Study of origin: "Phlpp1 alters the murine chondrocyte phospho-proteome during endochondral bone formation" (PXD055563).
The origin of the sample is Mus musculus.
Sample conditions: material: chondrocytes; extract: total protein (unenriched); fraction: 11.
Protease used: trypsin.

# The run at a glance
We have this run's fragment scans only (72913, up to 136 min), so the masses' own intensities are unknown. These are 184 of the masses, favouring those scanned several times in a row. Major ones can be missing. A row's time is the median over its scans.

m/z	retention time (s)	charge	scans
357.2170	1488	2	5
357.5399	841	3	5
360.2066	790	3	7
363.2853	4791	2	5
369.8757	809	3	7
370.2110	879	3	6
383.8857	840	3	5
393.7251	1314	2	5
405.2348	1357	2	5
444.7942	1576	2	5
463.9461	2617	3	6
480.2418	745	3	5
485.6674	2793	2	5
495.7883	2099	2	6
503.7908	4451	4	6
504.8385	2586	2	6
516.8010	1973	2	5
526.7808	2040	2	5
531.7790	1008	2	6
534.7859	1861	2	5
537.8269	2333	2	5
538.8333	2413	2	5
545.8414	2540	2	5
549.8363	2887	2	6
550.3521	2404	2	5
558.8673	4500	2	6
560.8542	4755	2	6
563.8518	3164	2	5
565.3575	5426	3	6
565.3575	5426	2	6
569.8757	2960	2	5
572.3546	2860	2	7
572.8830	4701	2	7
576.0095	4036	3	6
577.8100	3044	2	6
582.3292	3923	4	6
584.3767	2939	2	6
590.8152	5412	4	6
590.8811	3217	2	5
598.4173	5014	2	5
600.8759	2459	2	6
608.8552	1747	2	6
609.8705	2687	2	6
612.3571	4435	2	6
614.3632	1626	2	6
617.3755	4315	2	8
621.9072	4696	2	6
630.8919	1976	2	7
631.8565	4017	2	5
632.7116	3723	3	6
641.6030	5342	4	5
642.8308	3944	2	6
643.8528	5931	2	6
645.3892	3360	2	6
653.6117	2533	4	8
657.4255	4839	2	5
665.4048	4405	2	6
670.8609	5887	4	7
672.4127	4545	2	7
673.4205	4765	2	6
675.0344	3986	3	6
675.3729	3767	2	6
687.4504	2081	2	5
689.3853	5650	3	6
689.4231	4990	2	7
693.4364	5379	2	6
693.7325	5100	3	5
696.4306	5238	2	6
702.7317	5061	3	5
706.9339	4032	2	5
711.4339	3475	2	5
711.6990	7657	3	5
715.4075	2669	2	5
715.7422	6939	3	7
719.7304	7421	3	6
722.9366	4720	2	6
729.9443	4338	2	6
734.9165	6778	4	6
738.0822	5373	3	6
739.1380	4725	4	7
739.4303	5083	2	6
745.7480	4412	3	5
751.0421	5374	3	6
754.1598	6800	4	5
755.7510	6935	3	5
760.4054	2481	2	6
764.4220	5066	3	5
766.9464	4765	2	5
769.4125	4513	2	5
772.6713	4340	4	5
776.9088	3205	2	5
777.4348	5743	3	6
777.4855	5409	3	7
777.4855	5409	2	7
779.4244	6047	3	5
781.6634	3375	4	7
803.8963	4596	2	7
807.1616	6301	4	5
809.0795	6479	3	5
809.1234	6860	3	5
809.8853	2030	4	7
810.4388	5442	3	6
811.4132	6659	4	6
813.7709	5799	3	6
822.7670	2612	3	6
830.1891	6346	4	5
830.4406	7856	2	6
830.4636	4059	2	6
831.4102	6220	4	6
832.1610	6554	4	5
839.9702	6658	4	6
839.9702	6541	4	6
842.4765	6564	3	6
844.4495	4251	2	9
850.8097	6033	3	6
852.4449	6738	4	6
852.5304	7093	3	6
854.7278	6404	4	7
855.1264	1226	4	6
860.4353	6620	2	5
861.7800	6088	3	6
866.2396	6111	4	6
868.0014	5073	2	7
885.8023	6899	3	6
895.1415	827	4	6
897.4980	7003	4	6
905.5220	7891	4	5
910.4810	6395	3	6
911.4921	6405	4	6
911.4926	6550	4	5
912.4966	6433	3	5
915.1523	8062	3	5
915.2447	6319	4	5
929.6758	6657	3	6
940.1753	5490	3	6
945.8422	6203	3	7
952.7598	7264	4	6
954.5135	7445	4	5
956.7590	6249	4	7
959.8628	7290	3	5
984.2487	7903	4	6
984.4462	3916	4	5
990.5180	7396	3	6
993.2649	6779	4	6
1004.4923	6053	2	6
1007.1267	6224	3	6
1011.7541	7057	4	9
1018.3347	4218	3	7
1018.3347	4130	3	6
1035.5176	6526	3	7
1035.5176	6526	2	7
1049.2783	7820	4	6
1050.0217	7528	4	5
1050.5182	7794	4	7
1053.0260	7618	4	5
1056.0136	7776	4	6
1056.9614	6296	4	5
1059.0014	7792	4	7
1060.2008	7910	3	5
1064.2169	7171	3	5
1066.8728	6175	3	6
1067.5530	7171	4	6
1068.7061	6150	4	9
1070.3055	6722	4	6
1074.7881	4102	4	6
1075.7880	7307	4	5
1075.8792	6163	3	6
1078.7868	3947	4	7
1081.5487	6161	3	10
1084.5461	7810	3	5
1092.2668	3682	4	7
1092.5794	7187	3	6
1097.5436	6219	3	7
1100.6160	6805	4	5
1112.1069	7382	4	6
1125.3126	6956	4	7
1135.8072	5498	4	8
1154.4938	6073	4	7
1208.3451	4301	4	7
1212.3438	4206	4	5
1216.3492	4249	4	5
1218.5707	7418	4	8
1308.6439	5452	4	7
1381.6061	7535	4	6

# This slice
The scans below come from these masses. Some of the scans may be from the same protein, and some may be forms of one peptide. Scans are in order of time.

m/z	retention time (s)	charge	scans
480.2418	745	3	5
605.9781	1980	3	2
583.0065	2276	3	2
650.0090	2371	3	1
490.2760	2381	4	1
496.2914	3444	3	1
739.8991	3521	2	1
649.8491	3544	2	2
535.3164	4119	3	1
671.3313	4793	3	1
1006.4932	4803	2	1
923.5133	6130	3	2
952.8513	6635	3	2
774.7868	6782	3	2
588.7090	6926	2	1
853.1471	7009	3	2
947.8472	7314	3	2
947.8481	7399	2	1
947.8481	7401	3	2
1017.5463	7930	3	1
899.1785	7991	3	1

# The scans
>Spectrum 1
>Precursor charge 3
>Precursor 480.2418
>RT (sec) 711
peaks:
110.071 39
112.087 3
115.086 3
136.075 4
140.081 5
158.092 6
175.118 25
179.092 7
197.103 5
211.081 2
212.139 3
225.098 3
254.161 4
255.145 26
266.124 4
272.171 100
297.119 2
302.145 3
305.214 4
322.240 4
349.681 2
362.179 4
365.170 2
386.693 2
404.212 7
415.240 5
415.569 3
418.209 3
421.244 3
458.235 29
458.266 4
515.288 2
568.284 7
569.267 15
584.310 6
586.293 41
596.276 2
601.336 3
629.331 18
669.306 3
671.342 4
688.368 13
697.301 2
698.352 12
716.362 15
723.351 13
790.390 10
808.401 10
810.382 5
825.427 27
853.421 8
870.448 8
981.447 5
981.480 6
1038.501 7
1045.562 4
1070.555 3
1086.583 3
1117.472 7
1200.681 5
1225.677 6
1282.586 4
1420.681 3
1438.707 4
Suggested sequence: [+304.2071]-H[+15.9949]GNSHQGEPR - 90%
Peak annotations: {"110.07": "imm(H)", "112.09": "imm(R-NH3)", "158.09": "y1-NH3", "175.12": "y1", "197.10": "internal SH-CO", "225.10": "internal SH", "254.16": "y2-H2O", "255.15": "y2-NH3", "266.12": "internal HQ", "272.17": "y2", "305.21": "intact tag", "349.68": "b4-H2O^2+", "362.18": "y6^2+", "418.21": "b5-H2O^2+", "458.24": "y4", "458.27": "b1", "515.29": "b2", "568.28": "y5-H2O", "569.27": "y5-NH3", "586.29": "y5", "601.34": "a3", "629.33": "b3", "688.37": "a4", "698.35": "b4-H2O", "716.36": "b4", "723.35": "y6", "810.38": "y7", "825.43": "a5", "853.42": "b5", "981.45": "y9", "981.48": "b6", "1038.50": "b7", "1438.71": "parent"}

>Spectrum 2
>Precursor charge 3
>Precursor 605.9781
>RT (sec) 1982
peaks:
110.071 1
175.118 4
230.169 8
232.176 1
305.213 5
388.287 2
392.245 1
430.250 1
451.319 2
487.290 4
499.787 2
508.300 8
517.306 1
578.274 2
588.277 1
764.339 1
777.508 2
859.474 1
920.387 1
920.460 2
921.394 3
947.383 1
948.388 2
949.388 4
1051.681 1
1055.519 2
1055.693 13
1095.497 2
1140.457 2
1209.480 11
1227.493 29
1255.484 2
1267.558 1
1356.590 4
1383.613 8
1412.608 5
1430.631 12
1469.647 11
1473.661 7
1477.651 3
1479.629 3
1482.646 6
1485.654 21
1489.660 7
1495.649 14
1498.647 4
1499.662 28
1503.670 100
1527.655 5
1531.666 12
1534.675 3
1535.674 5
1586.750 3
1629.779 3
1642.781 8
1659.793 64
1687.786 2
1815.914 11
Suggested sequence: unassigned

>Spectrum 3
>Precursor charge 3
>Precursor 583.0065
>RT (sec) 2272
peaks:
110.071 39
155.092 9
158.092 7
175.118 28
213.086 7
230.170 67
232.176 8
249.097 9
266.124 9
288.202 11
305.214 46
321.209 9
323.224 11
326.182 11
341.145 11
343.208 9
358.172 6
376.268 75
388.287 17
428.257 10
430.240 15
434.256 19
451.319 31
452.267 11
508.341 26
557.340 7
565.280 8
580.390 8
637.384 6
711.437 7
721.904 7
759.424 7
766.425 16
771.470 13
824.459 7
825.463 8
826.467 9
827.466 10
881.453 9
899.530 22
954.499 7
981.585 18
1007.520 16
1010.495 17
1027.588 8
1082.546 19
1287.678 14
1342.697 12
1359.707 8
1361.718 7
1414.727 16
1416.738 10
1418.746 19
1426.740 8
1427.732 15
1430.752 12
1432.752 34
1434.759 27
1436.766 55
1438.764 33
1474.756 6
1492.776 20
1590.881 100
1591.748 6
Suggested sequence: [+304.2071]-K[+304.2071]EDEEGK[+304.2071] - 90%
Peak annotations: {"305.21": "intact tag", "451.32": "y1", "508.34": "y2", "637.38": "y3", "766.43": "y4", "881.45": "y5", "981.59": "b3", "1010.50": "y6"}

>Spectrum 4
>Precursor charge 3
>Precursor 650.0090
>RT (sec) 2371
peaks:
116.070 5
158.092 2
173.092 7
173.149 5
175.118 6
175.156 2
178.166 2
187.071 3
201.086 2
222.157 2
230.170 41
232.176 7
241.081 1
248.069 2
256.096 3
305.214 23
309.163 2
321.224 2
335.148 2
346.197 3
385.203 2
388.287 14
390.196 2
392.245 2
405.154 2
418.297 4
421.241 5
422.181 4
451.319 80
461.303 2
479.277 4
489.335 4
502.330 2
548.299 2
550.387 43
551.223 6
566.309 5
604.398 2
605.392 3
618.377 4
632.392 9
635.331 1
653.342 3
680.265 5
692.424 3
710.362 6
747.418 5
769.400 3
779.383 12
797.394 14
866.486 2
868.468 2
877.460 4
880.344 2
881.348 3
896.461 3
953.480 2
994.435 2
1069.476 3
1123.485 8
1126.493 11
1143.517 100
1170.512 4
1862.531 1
Suggested sequence: [+304.2071]-SSSSGSVGESSSK[+304.2071]GP - 90%
Peak annotations: {"116.07": "y1", "173.09": "y2", "305.21": "intact tag", "392.25": "b1", "479.28": "b2", "548.30": "b3-H2O", "566.31": "b3", "605.39": "y3", "635.33": "b4-H2O", "653.34": "b4", "692.42": "y4", "710.36": "b5", "769.40": "a6", "779.38": "b6-H2O", "797.39": "b6", "866.49": "y6", "868.47": "a7", "896.46": "b7", "953.48": "b8"}

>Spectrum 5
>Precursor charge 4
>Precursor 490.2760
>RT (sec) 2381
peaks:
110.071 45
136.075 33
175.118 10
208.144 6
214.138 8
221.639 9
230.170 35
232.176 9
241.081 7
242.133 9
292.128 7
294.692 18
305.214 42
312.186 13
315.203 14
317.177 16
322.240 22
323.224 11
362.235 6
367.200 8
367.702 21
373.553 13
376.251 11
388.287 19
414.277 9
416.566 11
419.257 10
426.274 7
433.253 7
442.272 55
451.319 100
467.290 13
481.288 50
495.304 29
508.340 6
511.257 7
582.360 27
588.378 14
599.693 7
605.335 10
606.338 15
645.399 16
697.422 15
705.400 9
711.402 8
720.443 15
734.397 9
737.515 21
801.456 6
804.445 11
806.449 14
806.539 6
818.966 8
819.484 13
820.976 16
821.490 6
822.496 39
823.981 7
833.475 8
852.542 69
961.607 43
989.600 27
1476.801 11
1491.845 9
Suggested sequence: [+304.2071]-K[+304.2071]N[+0.9840]HEEEMK[+304.2071] - 99%
Peak annotations: {"110.07": "imm(H)", "305.21": "intact tag", "373.55": "b4^3+", "416.57": "b5^3+", "451.32": "y1", "495.30": "b3^2+", "582.36": "y2", "711.40": "y3", "737.52": "b1", "852.54": "b2", "961.61": "a3", "989.60": "b3"}

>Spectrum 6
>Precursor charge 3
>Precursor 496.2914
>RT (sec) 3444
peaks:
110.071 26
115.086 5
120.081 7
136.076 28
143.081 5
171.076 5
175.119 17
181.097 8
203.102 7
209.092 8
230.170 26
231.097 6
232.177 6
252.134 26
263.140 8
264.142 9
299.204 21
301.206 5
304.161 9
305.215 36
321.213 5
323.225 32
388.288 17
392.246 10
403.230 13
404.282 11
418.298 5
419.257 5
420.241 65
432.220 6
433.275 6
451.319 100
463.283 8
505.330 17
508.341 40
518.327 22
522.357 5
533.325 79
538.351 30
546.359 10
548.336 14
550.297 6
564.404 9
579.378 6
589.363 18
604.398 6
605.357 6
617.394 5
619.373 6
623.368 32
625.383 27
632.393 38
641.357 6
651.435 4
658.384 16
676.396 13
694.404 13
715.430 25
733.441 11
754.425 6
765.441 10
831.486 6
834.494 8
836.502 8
Suggested sequence: [+304.2071]-DIVTESSK[+304.2071] - 99%
Peak annotations: {"305.22": "intact tag", "392.25": "a1", "420.24": "b1", "451.32": "y1", "505.33": "a2", "533.33": "b2", "538.35": "y2", "604.40": "a3", "625.38": "y3", "632.39": "b3", "715.43": "b4-H2O", "733.44": "b4", "754.43": "y4"}

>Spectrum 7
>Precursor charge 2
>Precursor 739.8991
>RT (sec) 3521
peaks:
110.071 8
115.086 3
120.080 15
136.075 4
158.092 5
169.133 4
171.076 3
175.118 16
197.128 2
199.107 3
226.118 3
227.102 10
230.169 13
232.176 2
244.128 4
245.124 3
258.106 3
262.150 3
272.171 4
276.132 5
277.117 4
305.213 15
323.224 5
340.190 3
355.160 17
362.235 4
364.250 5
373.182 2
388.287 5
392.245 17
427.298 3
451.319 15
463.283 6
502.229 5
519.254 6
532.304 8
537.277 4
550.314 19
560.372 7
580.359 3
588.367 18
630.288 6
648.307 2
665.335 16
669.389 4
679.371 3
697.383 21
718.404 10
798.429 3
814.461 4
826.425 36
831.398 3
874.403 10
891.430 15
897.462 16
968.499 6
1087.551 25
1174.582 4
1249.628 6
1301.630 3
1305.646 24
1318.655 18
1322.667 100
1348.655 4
Suggested sequence: [+304.2071]-SPVPEQFQSR - 99%
Peak annotations: {"120.08": "imm(F)", "158.09": "y1-NH3", "175.12": "y1", "245.12": "y2-NH3", "262.15": "y2", "305.21": "intact tag", "355.16": "internal PEQ", "364.25": "a1", "373.18": "y3-NH3", "392.25": "b1", "502.23": "internal PEQF", "537.28": "y4", "560.37": "a3", "588.37": "b3", "630.29": "internal PEQFQ", "648.31": "y5-NH3", "665.34": "y5", "814.46": "b5", "874.40": "y7-NH3", "891.43": "y7", "1087.55": "y9"}

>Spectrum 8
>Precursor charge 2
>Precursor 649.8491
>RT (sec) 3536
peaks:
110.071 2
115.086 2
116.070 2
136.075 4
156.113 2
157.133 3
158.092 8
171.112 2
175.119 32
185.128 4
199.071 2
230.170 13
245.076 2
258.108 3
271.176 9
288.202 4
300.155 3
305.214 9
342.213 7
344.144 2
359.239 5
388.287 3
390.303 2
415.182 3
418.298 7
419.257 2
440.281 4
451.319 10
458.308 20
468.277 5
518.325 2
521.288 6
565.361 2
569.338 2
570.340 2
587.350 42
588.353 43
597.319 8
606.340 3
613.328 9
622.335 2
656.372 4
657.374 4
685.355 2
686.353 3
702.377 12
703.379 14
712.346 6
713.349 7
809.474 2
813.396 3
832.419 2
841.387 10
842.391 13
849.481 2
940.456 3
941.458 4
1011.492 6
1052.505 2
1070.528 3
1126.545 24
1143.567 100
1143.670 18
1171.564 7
Suggested sequence: [+304.2071]-YEN[+0.9840]EVALR - 99%
Peak annotations: {"136.08": "imm(Y)", "158.09": "y1-NH3", "175.12": "y1", "271.18": "y2-NH3", "288.20": "y2", "300.16": "internal EVA", "305.21": "intact tag", "342.21": "y3-NH3", "344.14": "internal N[+0.9840]EV", "359.24": "y3", "415.18": "internal N[+0.9840]EVA", "440.28": "a1", "458.31": "y4", "468.28": "b1", "569.34": "y5-H2O", "587.35": "y5", "597.32": "b2", "685.36": "y6-NH3", "702.38": "y6", "712.35": "b3", "813.40": "a4", "841.39": "b4", "940.46": "b5", "1011.49": "b6"}

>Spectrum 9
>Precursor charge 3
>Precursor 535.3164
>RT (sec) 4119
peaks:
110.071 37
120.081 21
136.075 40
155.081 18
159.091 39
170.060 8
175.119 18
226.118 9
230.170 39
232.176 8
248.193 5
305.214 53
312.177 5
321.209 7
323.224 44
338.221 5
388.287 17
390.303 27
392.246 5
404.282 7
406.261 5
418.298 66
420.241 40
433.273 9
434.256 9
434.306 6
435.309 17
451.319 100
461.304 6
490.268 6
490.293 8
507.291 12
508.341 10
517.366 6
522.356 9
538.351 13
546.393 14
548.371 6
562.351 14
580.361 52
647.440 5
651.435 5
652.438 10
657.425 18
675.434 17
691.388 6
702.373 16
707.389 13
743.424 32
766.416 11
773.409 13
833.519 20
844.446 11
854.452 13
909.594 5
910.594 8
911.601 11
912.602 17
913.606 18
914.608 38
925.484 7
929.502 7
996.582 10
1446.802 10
Suggested sequence: IK[+304.2071]EWYEK[+304.2071] - 98%
Peak annotations: {"136.08": "imm(Y)", "159.09": "imm(W)", "305.21": "intact tag", "338.22": "b3^2+", "451.32": "y1", "546.39": "b2", "562.35": "y2-H2O", "580.36": "y2", "647.44": "a3", "657.43": "b3-H2O", "675.43": "b3", "743.42": "y3", "929.50": "y4"}

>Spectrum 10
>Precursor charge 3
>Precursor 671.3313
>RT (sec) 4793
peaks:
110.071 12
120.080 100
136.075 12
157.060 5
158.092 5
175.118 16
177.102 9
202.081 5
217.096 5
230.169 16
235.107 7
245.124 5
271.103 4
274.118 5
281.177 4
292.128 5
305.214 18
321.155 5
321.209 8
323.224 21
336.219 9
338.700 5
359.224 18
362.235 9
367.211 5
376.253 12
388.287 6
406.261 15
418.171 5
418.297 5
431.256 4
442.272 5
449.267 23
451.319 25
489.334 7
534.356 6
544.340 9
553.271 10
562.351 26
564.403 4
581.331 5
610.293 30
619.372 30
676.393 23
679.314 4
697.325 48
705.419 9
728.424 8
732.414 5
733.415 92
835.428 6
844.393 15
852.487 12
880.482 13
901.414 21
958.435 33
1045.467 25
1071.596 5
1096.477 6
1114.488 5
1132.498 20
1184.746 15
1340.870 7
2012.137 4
Suggested sequence: [+304.2071]-GSLGGGFSSGGFSGGSFSR - 99%
Peak annotations: {"120.08": "imm(F)", "158.09": "y1-NH3", "175.12": "y1", "202.08": "internal SGG", "217.10": "internal FS-H2O", "235.11": "internal FS", "245.12": "y2-NH3", "274.12": "internal GFS-H2O", "292.13": "internal GFS", "305.21": "intact tag", "362.24": "b1", "431.26": "b2-H2O", "449.27": "b2", "534.36": "a3", "544.34": "b3-H2O", "553.27": "y5", "562.35": "b3", "610.29": "y6", "619.37": "b4", "676.39": "b5", "679.31": "y7-H2O", "697.33": "y7", "705.42": "a6", "733.42": "b6", "844.39": "y8", "852.49": "a7", "880.48": "b7", "901.41": "y9", "958.44": "y10", "1045.47": "y11", "1114.49": "y12-H2O", "1132.50": "y12"}

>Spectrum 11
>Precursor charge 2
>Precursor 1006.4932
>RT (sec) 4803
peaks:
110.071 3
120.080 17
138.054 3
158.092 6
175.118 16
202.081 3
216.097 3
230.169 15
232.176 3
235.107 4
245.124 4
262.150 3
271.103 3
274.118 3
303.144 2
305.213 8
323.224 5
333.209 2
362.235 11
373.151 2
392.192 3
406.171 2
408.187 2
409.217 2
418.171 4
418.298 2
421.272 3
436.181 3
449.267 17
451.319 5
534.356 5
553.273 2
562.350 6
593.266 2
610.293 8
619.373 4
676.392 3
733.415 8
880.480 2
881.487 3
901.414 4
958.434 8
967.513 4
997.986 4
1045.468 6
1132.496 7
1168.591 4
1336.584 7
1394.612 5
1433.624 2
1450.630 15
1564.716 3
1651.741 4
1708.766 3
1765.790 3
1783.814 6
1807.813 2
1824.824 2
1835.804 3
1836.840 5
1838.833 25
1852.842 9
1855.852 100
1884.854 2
The same neutral mass as scan 10, in a different charge state and at about the same time. Shared peaks include that scan's b7, y1, y5, y6, y9, y10, y11 and y12.
Suggested sequence: [+304.2071]-GSLGGGFSSGGFSGGSFSR - 99%
Peak annotations: {"120.08": "imm(F)", "158.09": "y1-NH3", "175.12": "y1", "202.08": "internal SGG", "235.11": "internal FS", "245.12": "y2-NH3", "262.15": "y2", "305.21": "intact tag", "362.24": "b1", "392.19": "y3-NH3", "409.22": "y3", "421.27": "a2", "449.27": "b2", "534.36": "a3", "553.27": "y5", "562.35": "b3", "593.27": "y6-NH3", "610.29": "y6", "619.37": "b4", "676.39": "b5", "733.42": "b6", "880.48": "b7", "901.41": "y9", "958.43": "y10", "967.51": "b8", "997.99": "parent-NH3^2+", "1045.47": "y11", "1132.50": "y12", "1168.59": "b11", "1336.58": "y14", "1450.63": "y16"}

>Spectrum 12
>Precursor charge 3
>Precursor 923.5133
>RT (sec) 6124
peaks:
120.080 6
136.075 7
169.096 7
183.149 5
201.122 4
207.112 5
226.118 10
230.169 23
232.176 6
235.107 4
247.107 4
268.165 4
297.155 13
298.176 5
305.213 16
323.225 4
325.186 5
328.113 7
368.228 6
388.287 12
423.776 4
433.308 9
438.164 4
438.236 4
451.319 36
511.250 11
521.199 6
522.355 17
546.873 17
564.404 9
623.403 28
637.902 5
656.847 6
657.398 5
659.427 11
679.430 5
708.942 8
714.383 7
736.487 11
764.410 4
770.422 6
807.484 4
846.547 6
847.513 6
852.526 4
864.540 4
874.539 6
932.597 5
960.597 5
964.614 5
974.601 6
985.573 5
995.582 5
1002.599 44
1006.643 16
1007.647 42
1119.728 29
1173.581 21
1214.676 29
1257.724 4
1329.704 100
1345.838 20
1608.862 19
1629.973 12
Suggested sequence: [+304.2071]-RNVTVQPDDPISFMQLTAK[+304.2071] - 99%
Peak annotations: {"120.08": "imm(F)", "201.12": "internal VT", "207.11": "internal SF-CO", "226.12": "internal QP", "235.11": "internal SF", "298.18": "internal PIS", "305.21": "intact tag", "325.19": "internal VQP", "328.11": "internal PDD", "433.31": "y1-H2O", "451.32": "y1", "522.36": "y2", "623.40": "y3", "656.85": "b9-NH3^2+", "657.40": "b3-NH3", "736.49": "y4", "770.42": "b11^2+", "846.55": "a5", "847.51": "y5-NH3", "864.54": "y5", "874.54": "b5", "974.60": "a6", "985.57": "b6-NH3", "995.58": "y6", "1002.60": "b6", "1214.68": "b8", "1329.70": "b9", "1608.86": "b12-H2O"}

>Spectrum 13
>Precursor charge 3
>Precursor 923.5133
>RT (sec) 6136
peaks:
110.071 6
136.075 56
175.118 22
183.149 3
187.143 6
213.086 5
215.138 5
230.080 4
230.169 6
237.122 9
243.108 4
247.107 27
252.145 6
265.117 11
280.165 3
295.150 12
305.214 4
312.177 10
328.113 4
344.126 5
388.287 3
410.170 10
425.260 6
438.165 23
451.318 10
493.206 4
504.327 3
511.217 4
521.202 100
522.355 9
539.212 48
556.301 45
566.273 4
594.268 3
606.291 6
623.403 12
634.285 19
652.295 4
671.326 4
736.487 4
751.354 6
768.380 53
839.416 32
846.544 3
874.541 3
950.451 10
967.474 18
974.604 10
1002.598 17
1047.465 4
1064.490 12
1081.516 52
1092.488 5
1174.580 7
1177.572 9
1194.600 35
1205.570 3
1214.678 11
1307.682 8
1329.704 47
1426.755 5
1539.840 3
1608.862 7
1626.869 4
Same precursor as scan 12 and at about the same time. The peaks in common include that scan's b5, b6, b8, b9, y1, y2, y3 and y4.
Suggested sequence: [+304.2071]-RNVTVQPDDPISFMQLTAK[+304.2071] - 99%
Peak annotations: {"305.21": "intact tag", "451.32": "y1", "522.36": "y2", "623.40": "y3", "736.49": "y4", "846.54": "a5", "874.54": "b5", "974.60": "a6", "1002.60": "b6", "1214.68": "b8", "1329.70": "b9", "1426.76": "b10", "1539.84": "b11", "1608.86": "b12-H2O", "1626.87": "b12"}

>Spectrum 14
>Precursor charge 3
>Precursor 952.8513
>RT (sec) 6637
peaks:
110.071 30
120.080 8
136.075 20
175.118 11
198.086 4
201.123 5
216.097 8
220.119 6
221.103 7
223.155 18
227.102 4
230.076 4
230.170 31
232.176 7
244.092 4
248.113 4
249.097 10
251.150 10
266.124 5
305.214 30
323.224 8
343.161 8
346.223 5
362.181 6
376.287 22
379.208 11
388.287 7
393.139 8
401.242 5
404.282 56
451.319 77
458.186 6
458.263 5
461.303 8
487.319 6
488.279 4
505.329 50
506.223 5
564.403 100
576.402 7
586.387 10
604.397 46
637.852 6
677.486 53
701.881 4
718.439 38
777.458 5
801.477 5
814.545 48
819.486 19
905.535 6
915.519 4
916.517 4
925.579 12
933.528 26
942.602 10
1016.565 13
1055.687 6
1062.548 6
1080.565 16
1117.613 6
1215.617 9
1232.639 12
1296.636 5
Suggested sequence: [+304.2071]-VTVNTNM[+15.9949]TDLNDYLQHILK[+304.2071] - 99%
Peak annotations: {"110.07": "imm(H)", "136.08": "imm(Y)", "198.09": "internal NT-H2O", "201.12": "internal TV", "216.10": "internal NT", "223.16": "internal HI-CO", "230.08": "internal ND", "251.15": "internal HI", "266.12": "internal QH", "305.21": "intact tag", "343.16": "internal DLN", "376.29": "a1", "379.21": "internal LQH", "393.14": "internal NDY", "404.28": "b1", "451.32": "y1", "458.19": "internal DLND", "487.32": "b2-H2O", "505.33": "b2", "506.22": "internal LNDY", "564.40": "y2", "576.40": "a3", "586.39": "b3-H2O", "604.40": "b3", "677.49": "y3", "718.44": "b4", "801.48": "b5-H2O", "814.55": "y4", "819.49": "b5", "905.54": "a6", "915.52": "b6-H2O", "916.52": "b6-H2O iso1", "925.58": "y5-NH3", "933.53": "b6", "942.60": "y5", "1016.57": "b7-CH4SO", "1055.69": "y6", "1062.55": "b7-H2O", "1080.57": "b7", "1117.61": "b8-CH4SO", "1232.64": "b9-CH4SO", "1296.64": "b9"}

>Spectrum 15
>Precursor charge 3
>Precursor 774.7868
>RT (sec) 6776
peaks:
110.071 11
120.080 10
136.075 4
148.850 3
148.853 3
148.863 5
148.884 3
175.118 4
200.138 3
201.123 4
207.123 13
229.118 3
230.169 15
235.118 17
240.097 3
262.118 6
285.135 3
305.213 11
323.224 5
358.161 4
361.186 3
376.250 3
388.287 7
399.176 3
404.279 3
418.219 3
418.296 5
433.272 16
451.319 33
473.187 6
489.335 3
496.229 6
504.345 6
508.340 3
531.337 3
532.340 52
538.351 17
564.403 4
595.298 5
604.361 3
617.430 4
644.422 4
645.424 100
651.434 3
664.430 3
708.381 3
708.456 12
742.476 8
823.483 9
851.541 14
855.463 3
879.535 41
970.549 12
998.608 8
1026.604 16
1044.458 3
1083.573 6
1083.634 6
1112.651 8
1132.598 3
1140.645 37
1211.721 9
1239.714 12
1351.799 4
Suggested sequence: [+304.2071]-GAVLPHFNVLFDGLSK[+304.2071] - 99%
Peak annotations: {"110.07": "imm(H)", "120.08": "imm(F)", "201.12": "internal LS", "207.12": "internal PH-CO", "235.12": "internal PH", "262.12": "internal FN", "285.14": "internal HF", "305.21": "intact tag", "361.19": "internal FNV", "399.18": "internal HFN", "433.27": "b2", "451.32": "y1", "496.23": "internal PHFN", "504.35": "a3", "532.34": "b3", "538.35": "y2", "595.30": "internal PHFNV", "617.43": "a4", "645.42": "b4", "651.43": "y3", "708.38": "internal PHFNVL", "708.46": "y4", "742.48": "b5", "823.48": "y5", "851.54": "a6", "879.54": "b6", "970.55": "y6", "998.61": "a7", "1026.60": "b7", "1083.63": "y7", "1112.65": "a8", "1140.65": "b8", "1211.72": "a9", "1239.71": "b9"}

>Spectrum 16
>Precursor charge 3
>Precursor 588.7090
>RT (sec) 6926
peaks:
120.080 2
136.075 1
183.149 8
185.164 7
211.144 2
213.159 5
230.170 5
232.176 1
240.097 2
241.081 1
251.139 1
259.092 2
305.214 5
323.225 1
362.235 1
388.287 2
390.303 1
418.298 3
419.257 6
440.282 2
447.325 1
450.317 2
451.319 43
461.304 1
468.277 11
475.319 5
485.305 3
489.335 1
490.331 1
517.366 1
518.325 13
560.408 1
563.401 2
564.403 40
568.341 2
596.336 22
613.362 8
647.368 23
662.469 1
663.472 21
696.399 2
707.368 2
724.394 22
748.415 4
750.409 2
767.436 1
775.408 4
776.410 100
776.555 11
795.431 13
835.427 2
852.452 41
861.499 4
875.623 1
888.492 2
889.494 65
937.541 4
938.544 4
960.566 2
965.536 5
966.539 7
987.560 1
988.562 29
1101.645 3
Suggested sequence: [+304.2071]-NVEELVIVLK[+304.2071] - 99%
Peak annotations: {"185.16": "internal LV-CO", "213.16": "internal LV", "241.08": "internal EE-H2O", "259.09": "internal EE", "305.21": "intact tag", "419.26": "b1", "451.32": "y1", "490.33": "a2", "518.33": "b2", "564.40": "y2", "647.37": "b3", "663.47": "y3", "748.42": "a4", "776.41": "b4", "776.56": "y4", "861.50": "a5", "875.62": "y5", "889.49": "b5", "960.57": "a6", "988.56": "b6", "1101.65": "b7"}

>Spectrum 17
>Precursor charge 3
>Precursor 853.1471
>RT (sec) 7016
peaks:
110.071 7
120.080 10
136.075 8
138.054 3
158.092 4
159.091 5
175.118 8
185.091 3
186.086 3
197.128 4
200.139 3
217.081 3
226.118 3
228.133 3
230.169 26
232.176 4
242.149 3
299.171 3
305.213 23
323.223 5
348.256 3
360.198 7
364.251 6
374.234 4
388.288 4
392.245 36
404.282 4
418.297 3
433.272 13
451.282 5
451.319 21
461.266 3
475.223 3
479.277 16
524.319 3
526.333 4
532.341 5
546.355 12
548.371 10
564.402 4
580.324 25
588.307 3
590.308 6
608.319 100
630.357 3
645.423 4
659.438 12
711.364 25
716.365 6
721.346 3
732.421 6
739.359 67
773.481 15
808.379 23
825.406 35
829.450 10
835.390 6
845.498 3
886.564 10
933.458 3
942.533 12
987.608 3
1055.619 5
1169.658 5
Suggested sequence: [+304.2071]-QILNLTTDNANILLQIDNAR - 99%
Peak annotations: {"158.09": "y1-NH3", "175.12": "y1", "305.21": "intact tag", "360.20": "y3", "433.27": "b1", "475.22": "y4", "546.36": "b2", "588.31": "y5", "659.44": "b3", "716.37": "y6", "773.48": "b4", "829.45": "y7", "886.56": "b5", "942.53": "y8", "987.61": "b6", "1055.62": "y9", "1169.66": "y10"}

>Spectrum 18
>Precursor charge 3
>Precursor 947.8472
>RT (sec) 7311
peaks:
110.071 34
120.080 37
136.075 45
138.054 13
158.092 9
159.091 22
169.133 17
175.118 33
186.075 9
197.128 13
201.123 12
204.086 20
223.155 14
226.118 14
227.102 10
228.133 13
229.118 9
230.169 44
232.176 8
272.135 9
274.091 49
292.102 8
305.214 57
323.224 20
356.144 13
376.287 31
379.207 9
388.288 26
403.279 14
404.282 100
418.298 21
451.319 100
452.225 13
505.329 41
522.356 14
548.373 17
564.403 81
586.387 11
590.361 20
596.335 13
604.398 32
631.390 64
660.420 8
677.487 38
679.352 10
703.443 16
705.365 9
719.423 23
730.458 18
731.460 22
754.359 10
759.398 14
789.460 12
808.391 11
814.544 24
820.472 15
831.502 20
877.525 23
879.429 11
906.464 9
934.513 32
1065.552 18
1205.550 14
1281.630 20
Compared with scan 14, the neutral mass is about 15.01 Da lighter. The peaks in common include scan 14's b1, b2, b3, y1, y2, y3 and y4. Shifted by that mass: that scan's b7 to 1065.55, b9 to 1281.63.
Suggested sequence: [+304.2071]-VTVN[+0.9840]TNMTDLNDYLQHILK[+304.2071] - 99%
Peak annotations: {"110.07": "imm(H)", "136.08": "imm(Y)", "201.12": "internal TV", "228.13": "internal LN", "229.12": "internal DL", "305.21": "intact tag", "376.29": "a1", "379.21": "internal LQH", "404.28": "b1", "451.32": "y1", "505.33": "b2", "564.40": "y2", "586.39": "b3-H2O", "604.40": "b3", "677.49": "y3", "719.42": "b4", "814.54": "y4", "820.47": "b5", "934.51": "b6", "1065.55": "b7", "1281.63": "b9"}

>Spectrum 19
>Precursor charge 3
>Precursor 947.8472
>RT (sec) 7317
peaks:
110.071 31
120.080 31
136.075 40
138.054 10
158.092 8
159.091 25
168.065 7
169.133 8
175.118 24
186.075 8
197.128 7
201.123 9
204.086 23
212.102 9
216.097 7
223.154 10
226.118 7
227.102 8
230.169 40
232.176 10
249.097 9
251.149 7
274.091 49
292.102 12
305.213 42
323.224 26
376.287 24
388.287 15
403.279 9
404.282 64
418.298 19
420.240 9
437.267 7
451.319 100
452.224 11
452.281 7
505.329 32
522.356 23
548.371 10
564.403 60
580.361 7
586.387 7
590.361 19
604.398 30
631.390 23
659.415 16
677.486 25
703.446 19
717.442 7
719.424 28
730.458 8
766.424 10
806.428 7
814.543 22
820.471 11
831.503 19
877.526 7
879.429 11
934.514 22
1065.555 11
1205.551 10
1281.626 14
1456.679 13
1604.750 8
The same precursor as scan 18 and at about the same time. Shared peaks include scan 18's b5, b6, b7, b9, y1, y2, y3 and y4.
Suggested sequence: [+304.2071]-VTVN[+0.9840]TNMTDLNDYLQHILK[+304.2071] - 99%
Peak annotations: {"110.07": "imm(H)", "136.08": "imm(Y)", "201.12": "internal TV", "216.10": "internal TN", "223.15": "internal HI-CO", "251.15": "internal HI", "305.21": "intact tag", "376.29": "a1", "404.28": "b1", "451.32": "y1", "505.33": "b2", "564.40": "y2", "586.39": "b3-H2O", "604.40": "b3", "677.49": "y3", "719.42": "b4", "814.54": "y4", "820.47": "b5", "934.51": "b6", "1065.56": "b7", "1281.63": "b9"}

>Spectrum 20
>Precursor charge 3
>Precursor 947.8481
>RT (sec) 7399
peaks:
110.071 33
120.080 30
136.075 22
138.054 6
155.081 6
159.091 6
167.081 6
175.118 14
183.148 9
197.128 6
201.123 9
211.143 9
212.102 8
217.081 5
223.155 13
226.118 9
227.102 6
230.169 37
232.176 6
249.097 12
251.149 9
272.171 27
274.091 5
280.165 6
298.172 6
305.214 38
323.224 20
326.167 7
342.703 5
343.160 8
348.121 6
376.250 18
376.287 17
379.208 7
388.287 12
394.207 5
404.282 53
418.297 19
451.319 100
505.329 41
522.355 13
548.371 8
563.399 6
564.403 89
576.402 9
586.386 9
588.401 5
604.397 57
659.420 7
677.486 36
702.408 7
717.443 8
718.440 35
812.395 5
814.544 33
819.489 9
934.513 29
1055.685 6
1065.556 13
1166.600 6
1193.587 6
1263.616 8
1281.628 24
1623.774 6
The same precursor as scan 18. A modification may sit on another residue here, which would move the fragments between the two sites. Shared peaks include that scan's b3, b6, b7, b9, y1, y2, y3 and y4.
Suggested sequence: [+304.2071]-VTVNTN[+0.9840]MTDLNDYLQHILK[+304.2071] - 99%
Peak annotations: {"110.07": "imm(H)", "136.08": "imm(Y)", "201.12": "internal TV", "217.08": "internal TN[+0.9840]", "223.16": "internal HI-CO", "251.15": "internal HI", "305.21": "intact tag", "343.16": "internal DLN", "348.12": "internal TN[+0.9840]M", "376.29": "a1", "379.21": "internal LQH", "404.28": "b1", "451.32": "y1", "505.33": "b2", "564.40": "y2", "576.40": "a3", "586.39": "b3-H2O", "604.40": "b3", "677.49": "y3", "718.44": "b4", "814.54": "y4", "819.49": "b5", "934.51": "b6", "1055.69": "y6", "1065.56": "b7", "1166.60": "b8", "1263.62": "b9-H2O", "1281.63": "b9", "1623.77": "b12"}

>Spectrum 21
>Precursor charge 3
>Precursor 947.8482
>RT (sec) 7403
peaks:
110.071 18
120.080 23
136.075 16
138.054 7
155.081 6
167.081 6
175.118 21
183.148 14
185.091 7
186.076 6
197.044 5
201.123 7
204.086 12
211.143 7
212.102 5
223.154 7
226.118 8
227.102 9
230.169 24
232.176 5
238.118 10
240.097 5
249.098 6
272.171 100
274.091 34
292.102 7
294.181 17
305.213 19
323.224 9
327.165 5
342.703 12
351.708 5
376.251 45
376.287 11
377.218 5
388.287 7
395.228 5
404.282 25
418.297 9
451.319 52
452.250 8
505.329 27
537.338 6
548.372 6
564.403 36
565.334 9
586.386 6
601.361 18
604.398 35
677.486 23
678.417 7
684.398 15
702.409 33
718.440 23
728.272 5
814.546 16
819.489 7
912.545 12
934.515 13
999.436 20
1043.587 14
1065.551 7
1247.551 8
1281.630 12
The same precursor as scan 20 and at about the same time. Recurring here: scan 20's b5, b6, b7, b9, y1, y2, y3 and y4.
Suggested sequence: [+304.2071]-VTVNTN[+0.9840]MTDLNDYLQHILK[+304.2071] - 99%
Peak annotations: {"110.07": "imm(H)", "136.08": "imm(Y)", "305.21": "intact tag", "376.29": "a1", "404.28": "b1", "451.32": "y1", "505.33": "b2", "564.40": "y2", "586.39": "b3-H2O", "601.36": "y7-NH3^2+", "604.40": "b3", "677.49": "y3", "718.44": "b4", "814.55": "y4", "819.49": "b5", "934.52": "b6", "1065.55": "b7", "1281.63": "b9"}

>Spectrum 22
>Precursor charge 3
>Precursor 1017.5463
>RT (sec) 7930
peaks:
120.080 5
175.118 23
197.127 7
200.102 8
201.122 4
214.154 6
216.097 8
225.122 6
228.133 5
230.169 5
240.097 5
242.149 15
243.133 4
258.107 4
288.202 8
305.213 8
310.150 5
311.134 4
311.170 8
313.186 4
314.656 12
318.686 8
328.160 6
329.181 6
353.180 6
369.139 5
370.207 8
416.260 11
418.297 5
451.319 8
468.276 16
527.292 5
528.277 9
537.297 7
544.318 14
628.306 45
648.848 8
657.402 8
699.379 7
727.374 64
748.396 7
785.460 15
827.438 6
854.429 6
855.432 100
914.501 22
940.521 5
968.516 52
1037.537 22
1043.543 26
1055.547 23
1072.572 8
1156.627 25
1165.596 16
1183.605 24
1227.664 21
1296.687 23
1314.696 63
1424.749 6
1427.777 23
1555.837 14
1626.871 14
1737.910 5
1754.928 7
Suggested sequence: [+304.2071]-YC[+57.0215]VQLSQIQAQISALEEQLQQIR - 99%
Peak annotations: {"175.12": "y1", "200.10": "internal QA", "201.12": "internal LS", "214.15": "internal QL-CO", "216.10": "internal SQ", "225.12": "internal LE-H2O", "228.13": "internal VQ", "240.10": "internal EQ-H2O", "242.15": "internal QL", "243.13": "internal LE", "258.11": "internal EQ", "288.20": "y2", "305.21": "intact tag", "311.17": "internal QLS-H2O", "313.19": "internal IQA", "328.16": "internal QAQ", "329.18": "internal QLS", "370.21": "internal QIQ", "416.26": "y3", "468.28": "b1", "527.29": "y4-NH3", "544.32": "y4", "628.31": "b2", "648.85": "y11-H2O^2+", "657.40": "y5", "699.38": "a3", "727.37": "b3", "785.46": "y6", "827.44": "a4", "855.43": "b4", "914.50": "y7", "940.52": "a5", "968.52": "b5", "1037.54": "b6-H2O", "1043.54": "y8", "1055.55": "b6", "1156.63": "y9", "1165.60": "b7-H2O", "1183.61": "b7", "1227.66": "y10", "1296.69": "b8", "1314.70": "y11", "1424.75": "b9", "1427.78": "y12", "1555.84": "y13", "1626.87": "y14", "1737.91": "y15-NH3", "1754.93": "y15"}

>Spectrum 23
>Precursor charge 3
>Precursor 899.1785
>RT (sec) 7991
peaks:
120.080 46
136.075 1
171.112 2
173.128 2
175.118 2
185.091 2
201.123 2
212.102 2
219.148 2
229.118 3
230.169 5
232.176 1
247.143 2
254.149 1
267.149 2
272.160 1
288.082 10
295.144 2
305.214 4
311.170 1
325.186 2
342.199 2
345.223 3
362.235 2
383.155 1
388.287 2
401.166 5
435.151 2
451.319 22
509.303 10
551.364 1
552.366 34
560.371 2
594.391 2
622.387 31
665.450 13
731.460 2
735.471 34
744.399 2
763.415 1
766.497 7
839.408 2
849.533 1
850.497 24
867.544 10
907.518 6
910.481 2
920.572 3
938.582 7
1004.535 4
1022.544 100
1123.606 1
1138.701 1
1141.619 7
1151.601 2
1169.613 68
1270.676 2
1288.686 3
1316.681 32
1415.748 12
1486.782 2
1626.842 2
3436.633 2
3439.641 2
Suggested sequence: [+304.2071]-GFLLDGDFFVAASLATTLTK[+304.2071] - 99%
Peak annotations: {"120.08": "imm(F)", "171.11": "internal VA", "173.13": "internal SL-CO", "201.12": "internal SL", "219.15": "internal FV-CO", "229.12": "internal LD", "247.14": "internal FV", "254.15": "internal ASL-H2O", "267.15": "internal FF-CO", "272.16": "internal ASL", "288.08": "internal DGD", "295.14": "internal FF", "305.21": "intact tag", "342.20": "internal LLD", "362.24": "b1", "401.17": "internal LDGD", "435.15": "internal DGDF", "451.32": "y1", "509.30": "b2", "552.37": "y2", "594.39": "a3", "622.39": "b3", "665.45": "y3", "735.47": "b4", "766.50": "y4", "849.53": "y5-H2O", "850.50": "b5", "867.54": "y5", "907.52": "b6", "920.57": "y6-H2O", "938.58": "y6", "1004.54": "b7-H2O", "1022.54": "b7", "1138.70": "y8", "1141.62": "a8", "1151.60": "b8-H2O", "1169.61": "b8", "1288.69": "a9", "1316.68": "b9", "1415.75": "b10", "1486.78": "b11", "1626.84": "b13-H2O"}

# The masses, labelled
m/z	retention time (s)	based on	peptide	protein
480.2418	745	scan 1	[+304.2071]-H[+15.9949]GNSHQGEPR	KRT10 of Homo sapiens (or a close relative), a contaminant
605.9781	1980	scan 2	unlabelled	-
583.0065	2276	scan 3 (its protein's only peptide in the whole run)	[+304.2071]-K[+304.2071]EDEEGK[+304.2071]	Sec62 (rests on one peptide)
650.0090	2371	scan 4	[+304.2071]-SSSSGSVGESSSK[+304.2071]GP	KRT10 of Homo sapiens (or a close relative), a contaminant
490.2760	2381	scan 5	[+304.2071]-K[+304.2071]N[+0.9840]HEEEMK[+304.2071]	KRT10 of Homo sapiens (or a close relative), a contaminant
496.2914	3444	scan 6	[+304.2071]-DIVTESSK[+304.2071]	Vac14
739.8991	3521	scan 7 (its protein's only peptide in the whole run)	[+304.2071]-SPVPEQFQSR	Sh3bp4 (rests on one peptide)
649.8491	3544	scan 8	[+304.2071]-YEN[+0.9840]EVALR	KRT10 of Homo sapiens (or a close relative), a contaminant
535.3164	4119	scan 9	IK[+304.2071]EWYEK[+304.2071]	KRT10 of Homo sapiens (or a close relative), a contaminant
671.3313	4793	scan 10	[+304.2071]-GSLGGGFSSGGFSGGSFSR	KRT10 of Homo sapiens (or a close relative), a contaminant
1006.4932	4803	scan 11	[+304.2071]-GSLGGGFSSGGFSGGSFSR	KRT10 of Homo sapiens (or a close relative), a contaminant
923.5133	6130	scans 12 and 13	[+304.2071]-RNVTVQPDDPISFMQLTAK[+304.2071]	Copb1
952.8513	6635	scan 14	[+304.2071]-VTVNTNM[+15.9949]TDLNDYLQHILK[+304.2071]	Copb1
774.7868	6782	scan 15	[+304.2071]-GAVLPHFNVLFDGLSK[+304.2071]	Vac14
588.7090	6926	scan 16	[+304.2071]-NVEELVIVLK[+304.2071]	Copb1
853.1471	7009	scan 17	[+304.2071]-QILNLTTDNANILLQIDNAR	KRT10 of Homo sapiens (or a close relative), a contaminant
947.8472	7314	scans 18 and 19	[+304.2071]-VTVN[+0.9840]TNMTDLNDYLQHILK[+304.2071]	Copb1
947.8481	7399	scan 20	[+304.2071]-VTVNTN[+0.9840]MTDLNDYLQHILK[+304.2071]	Copb1
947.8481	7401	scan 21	[+304.2071]-VTVNTN[+0.9840]MTDLNDYLQHILK[+304.2071]	Copb1
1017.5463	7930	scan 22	[+304.2071]-YC[+57.0215]VQLSQIQAQISALEEQLQQIR	KRT10 of Homo sapiens (or a close relative), a contaminant
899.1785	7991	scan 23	[+304.2071]-GFLLDGDFFVAASLATTLTK[+304.2071]	Copb1

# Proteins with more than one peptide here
- Scans 1, 4, 5, 8, 9, 10, 11, 17 and 22: 8 peptides of Keratin, type I cytoskeletal 10 (KRT10, P13645, Homo sapiens), a common contaminant. These scans cover residues 41-59, 178-194, 209-228, 238-245, 285-292, 400-422 and 568-582 of its 584 residues. 1 of the peptides could also come from a close relative.
- Scans 6 and 15: 2 peptides of Protein VAC14 homolog (Vac14, Q80WQ2). These scans cover residues 126-141 and 163-170 of its 782 residues.
- Scans 12, 13, 14, 16, 18, 19, 20, 21 and 23: 4 peptides of Coatomer subunit beta (Copb1, Q9JIF7). These scans cover residues 352-361, 544-563, 661-679 and 853-871 of its 953 residues.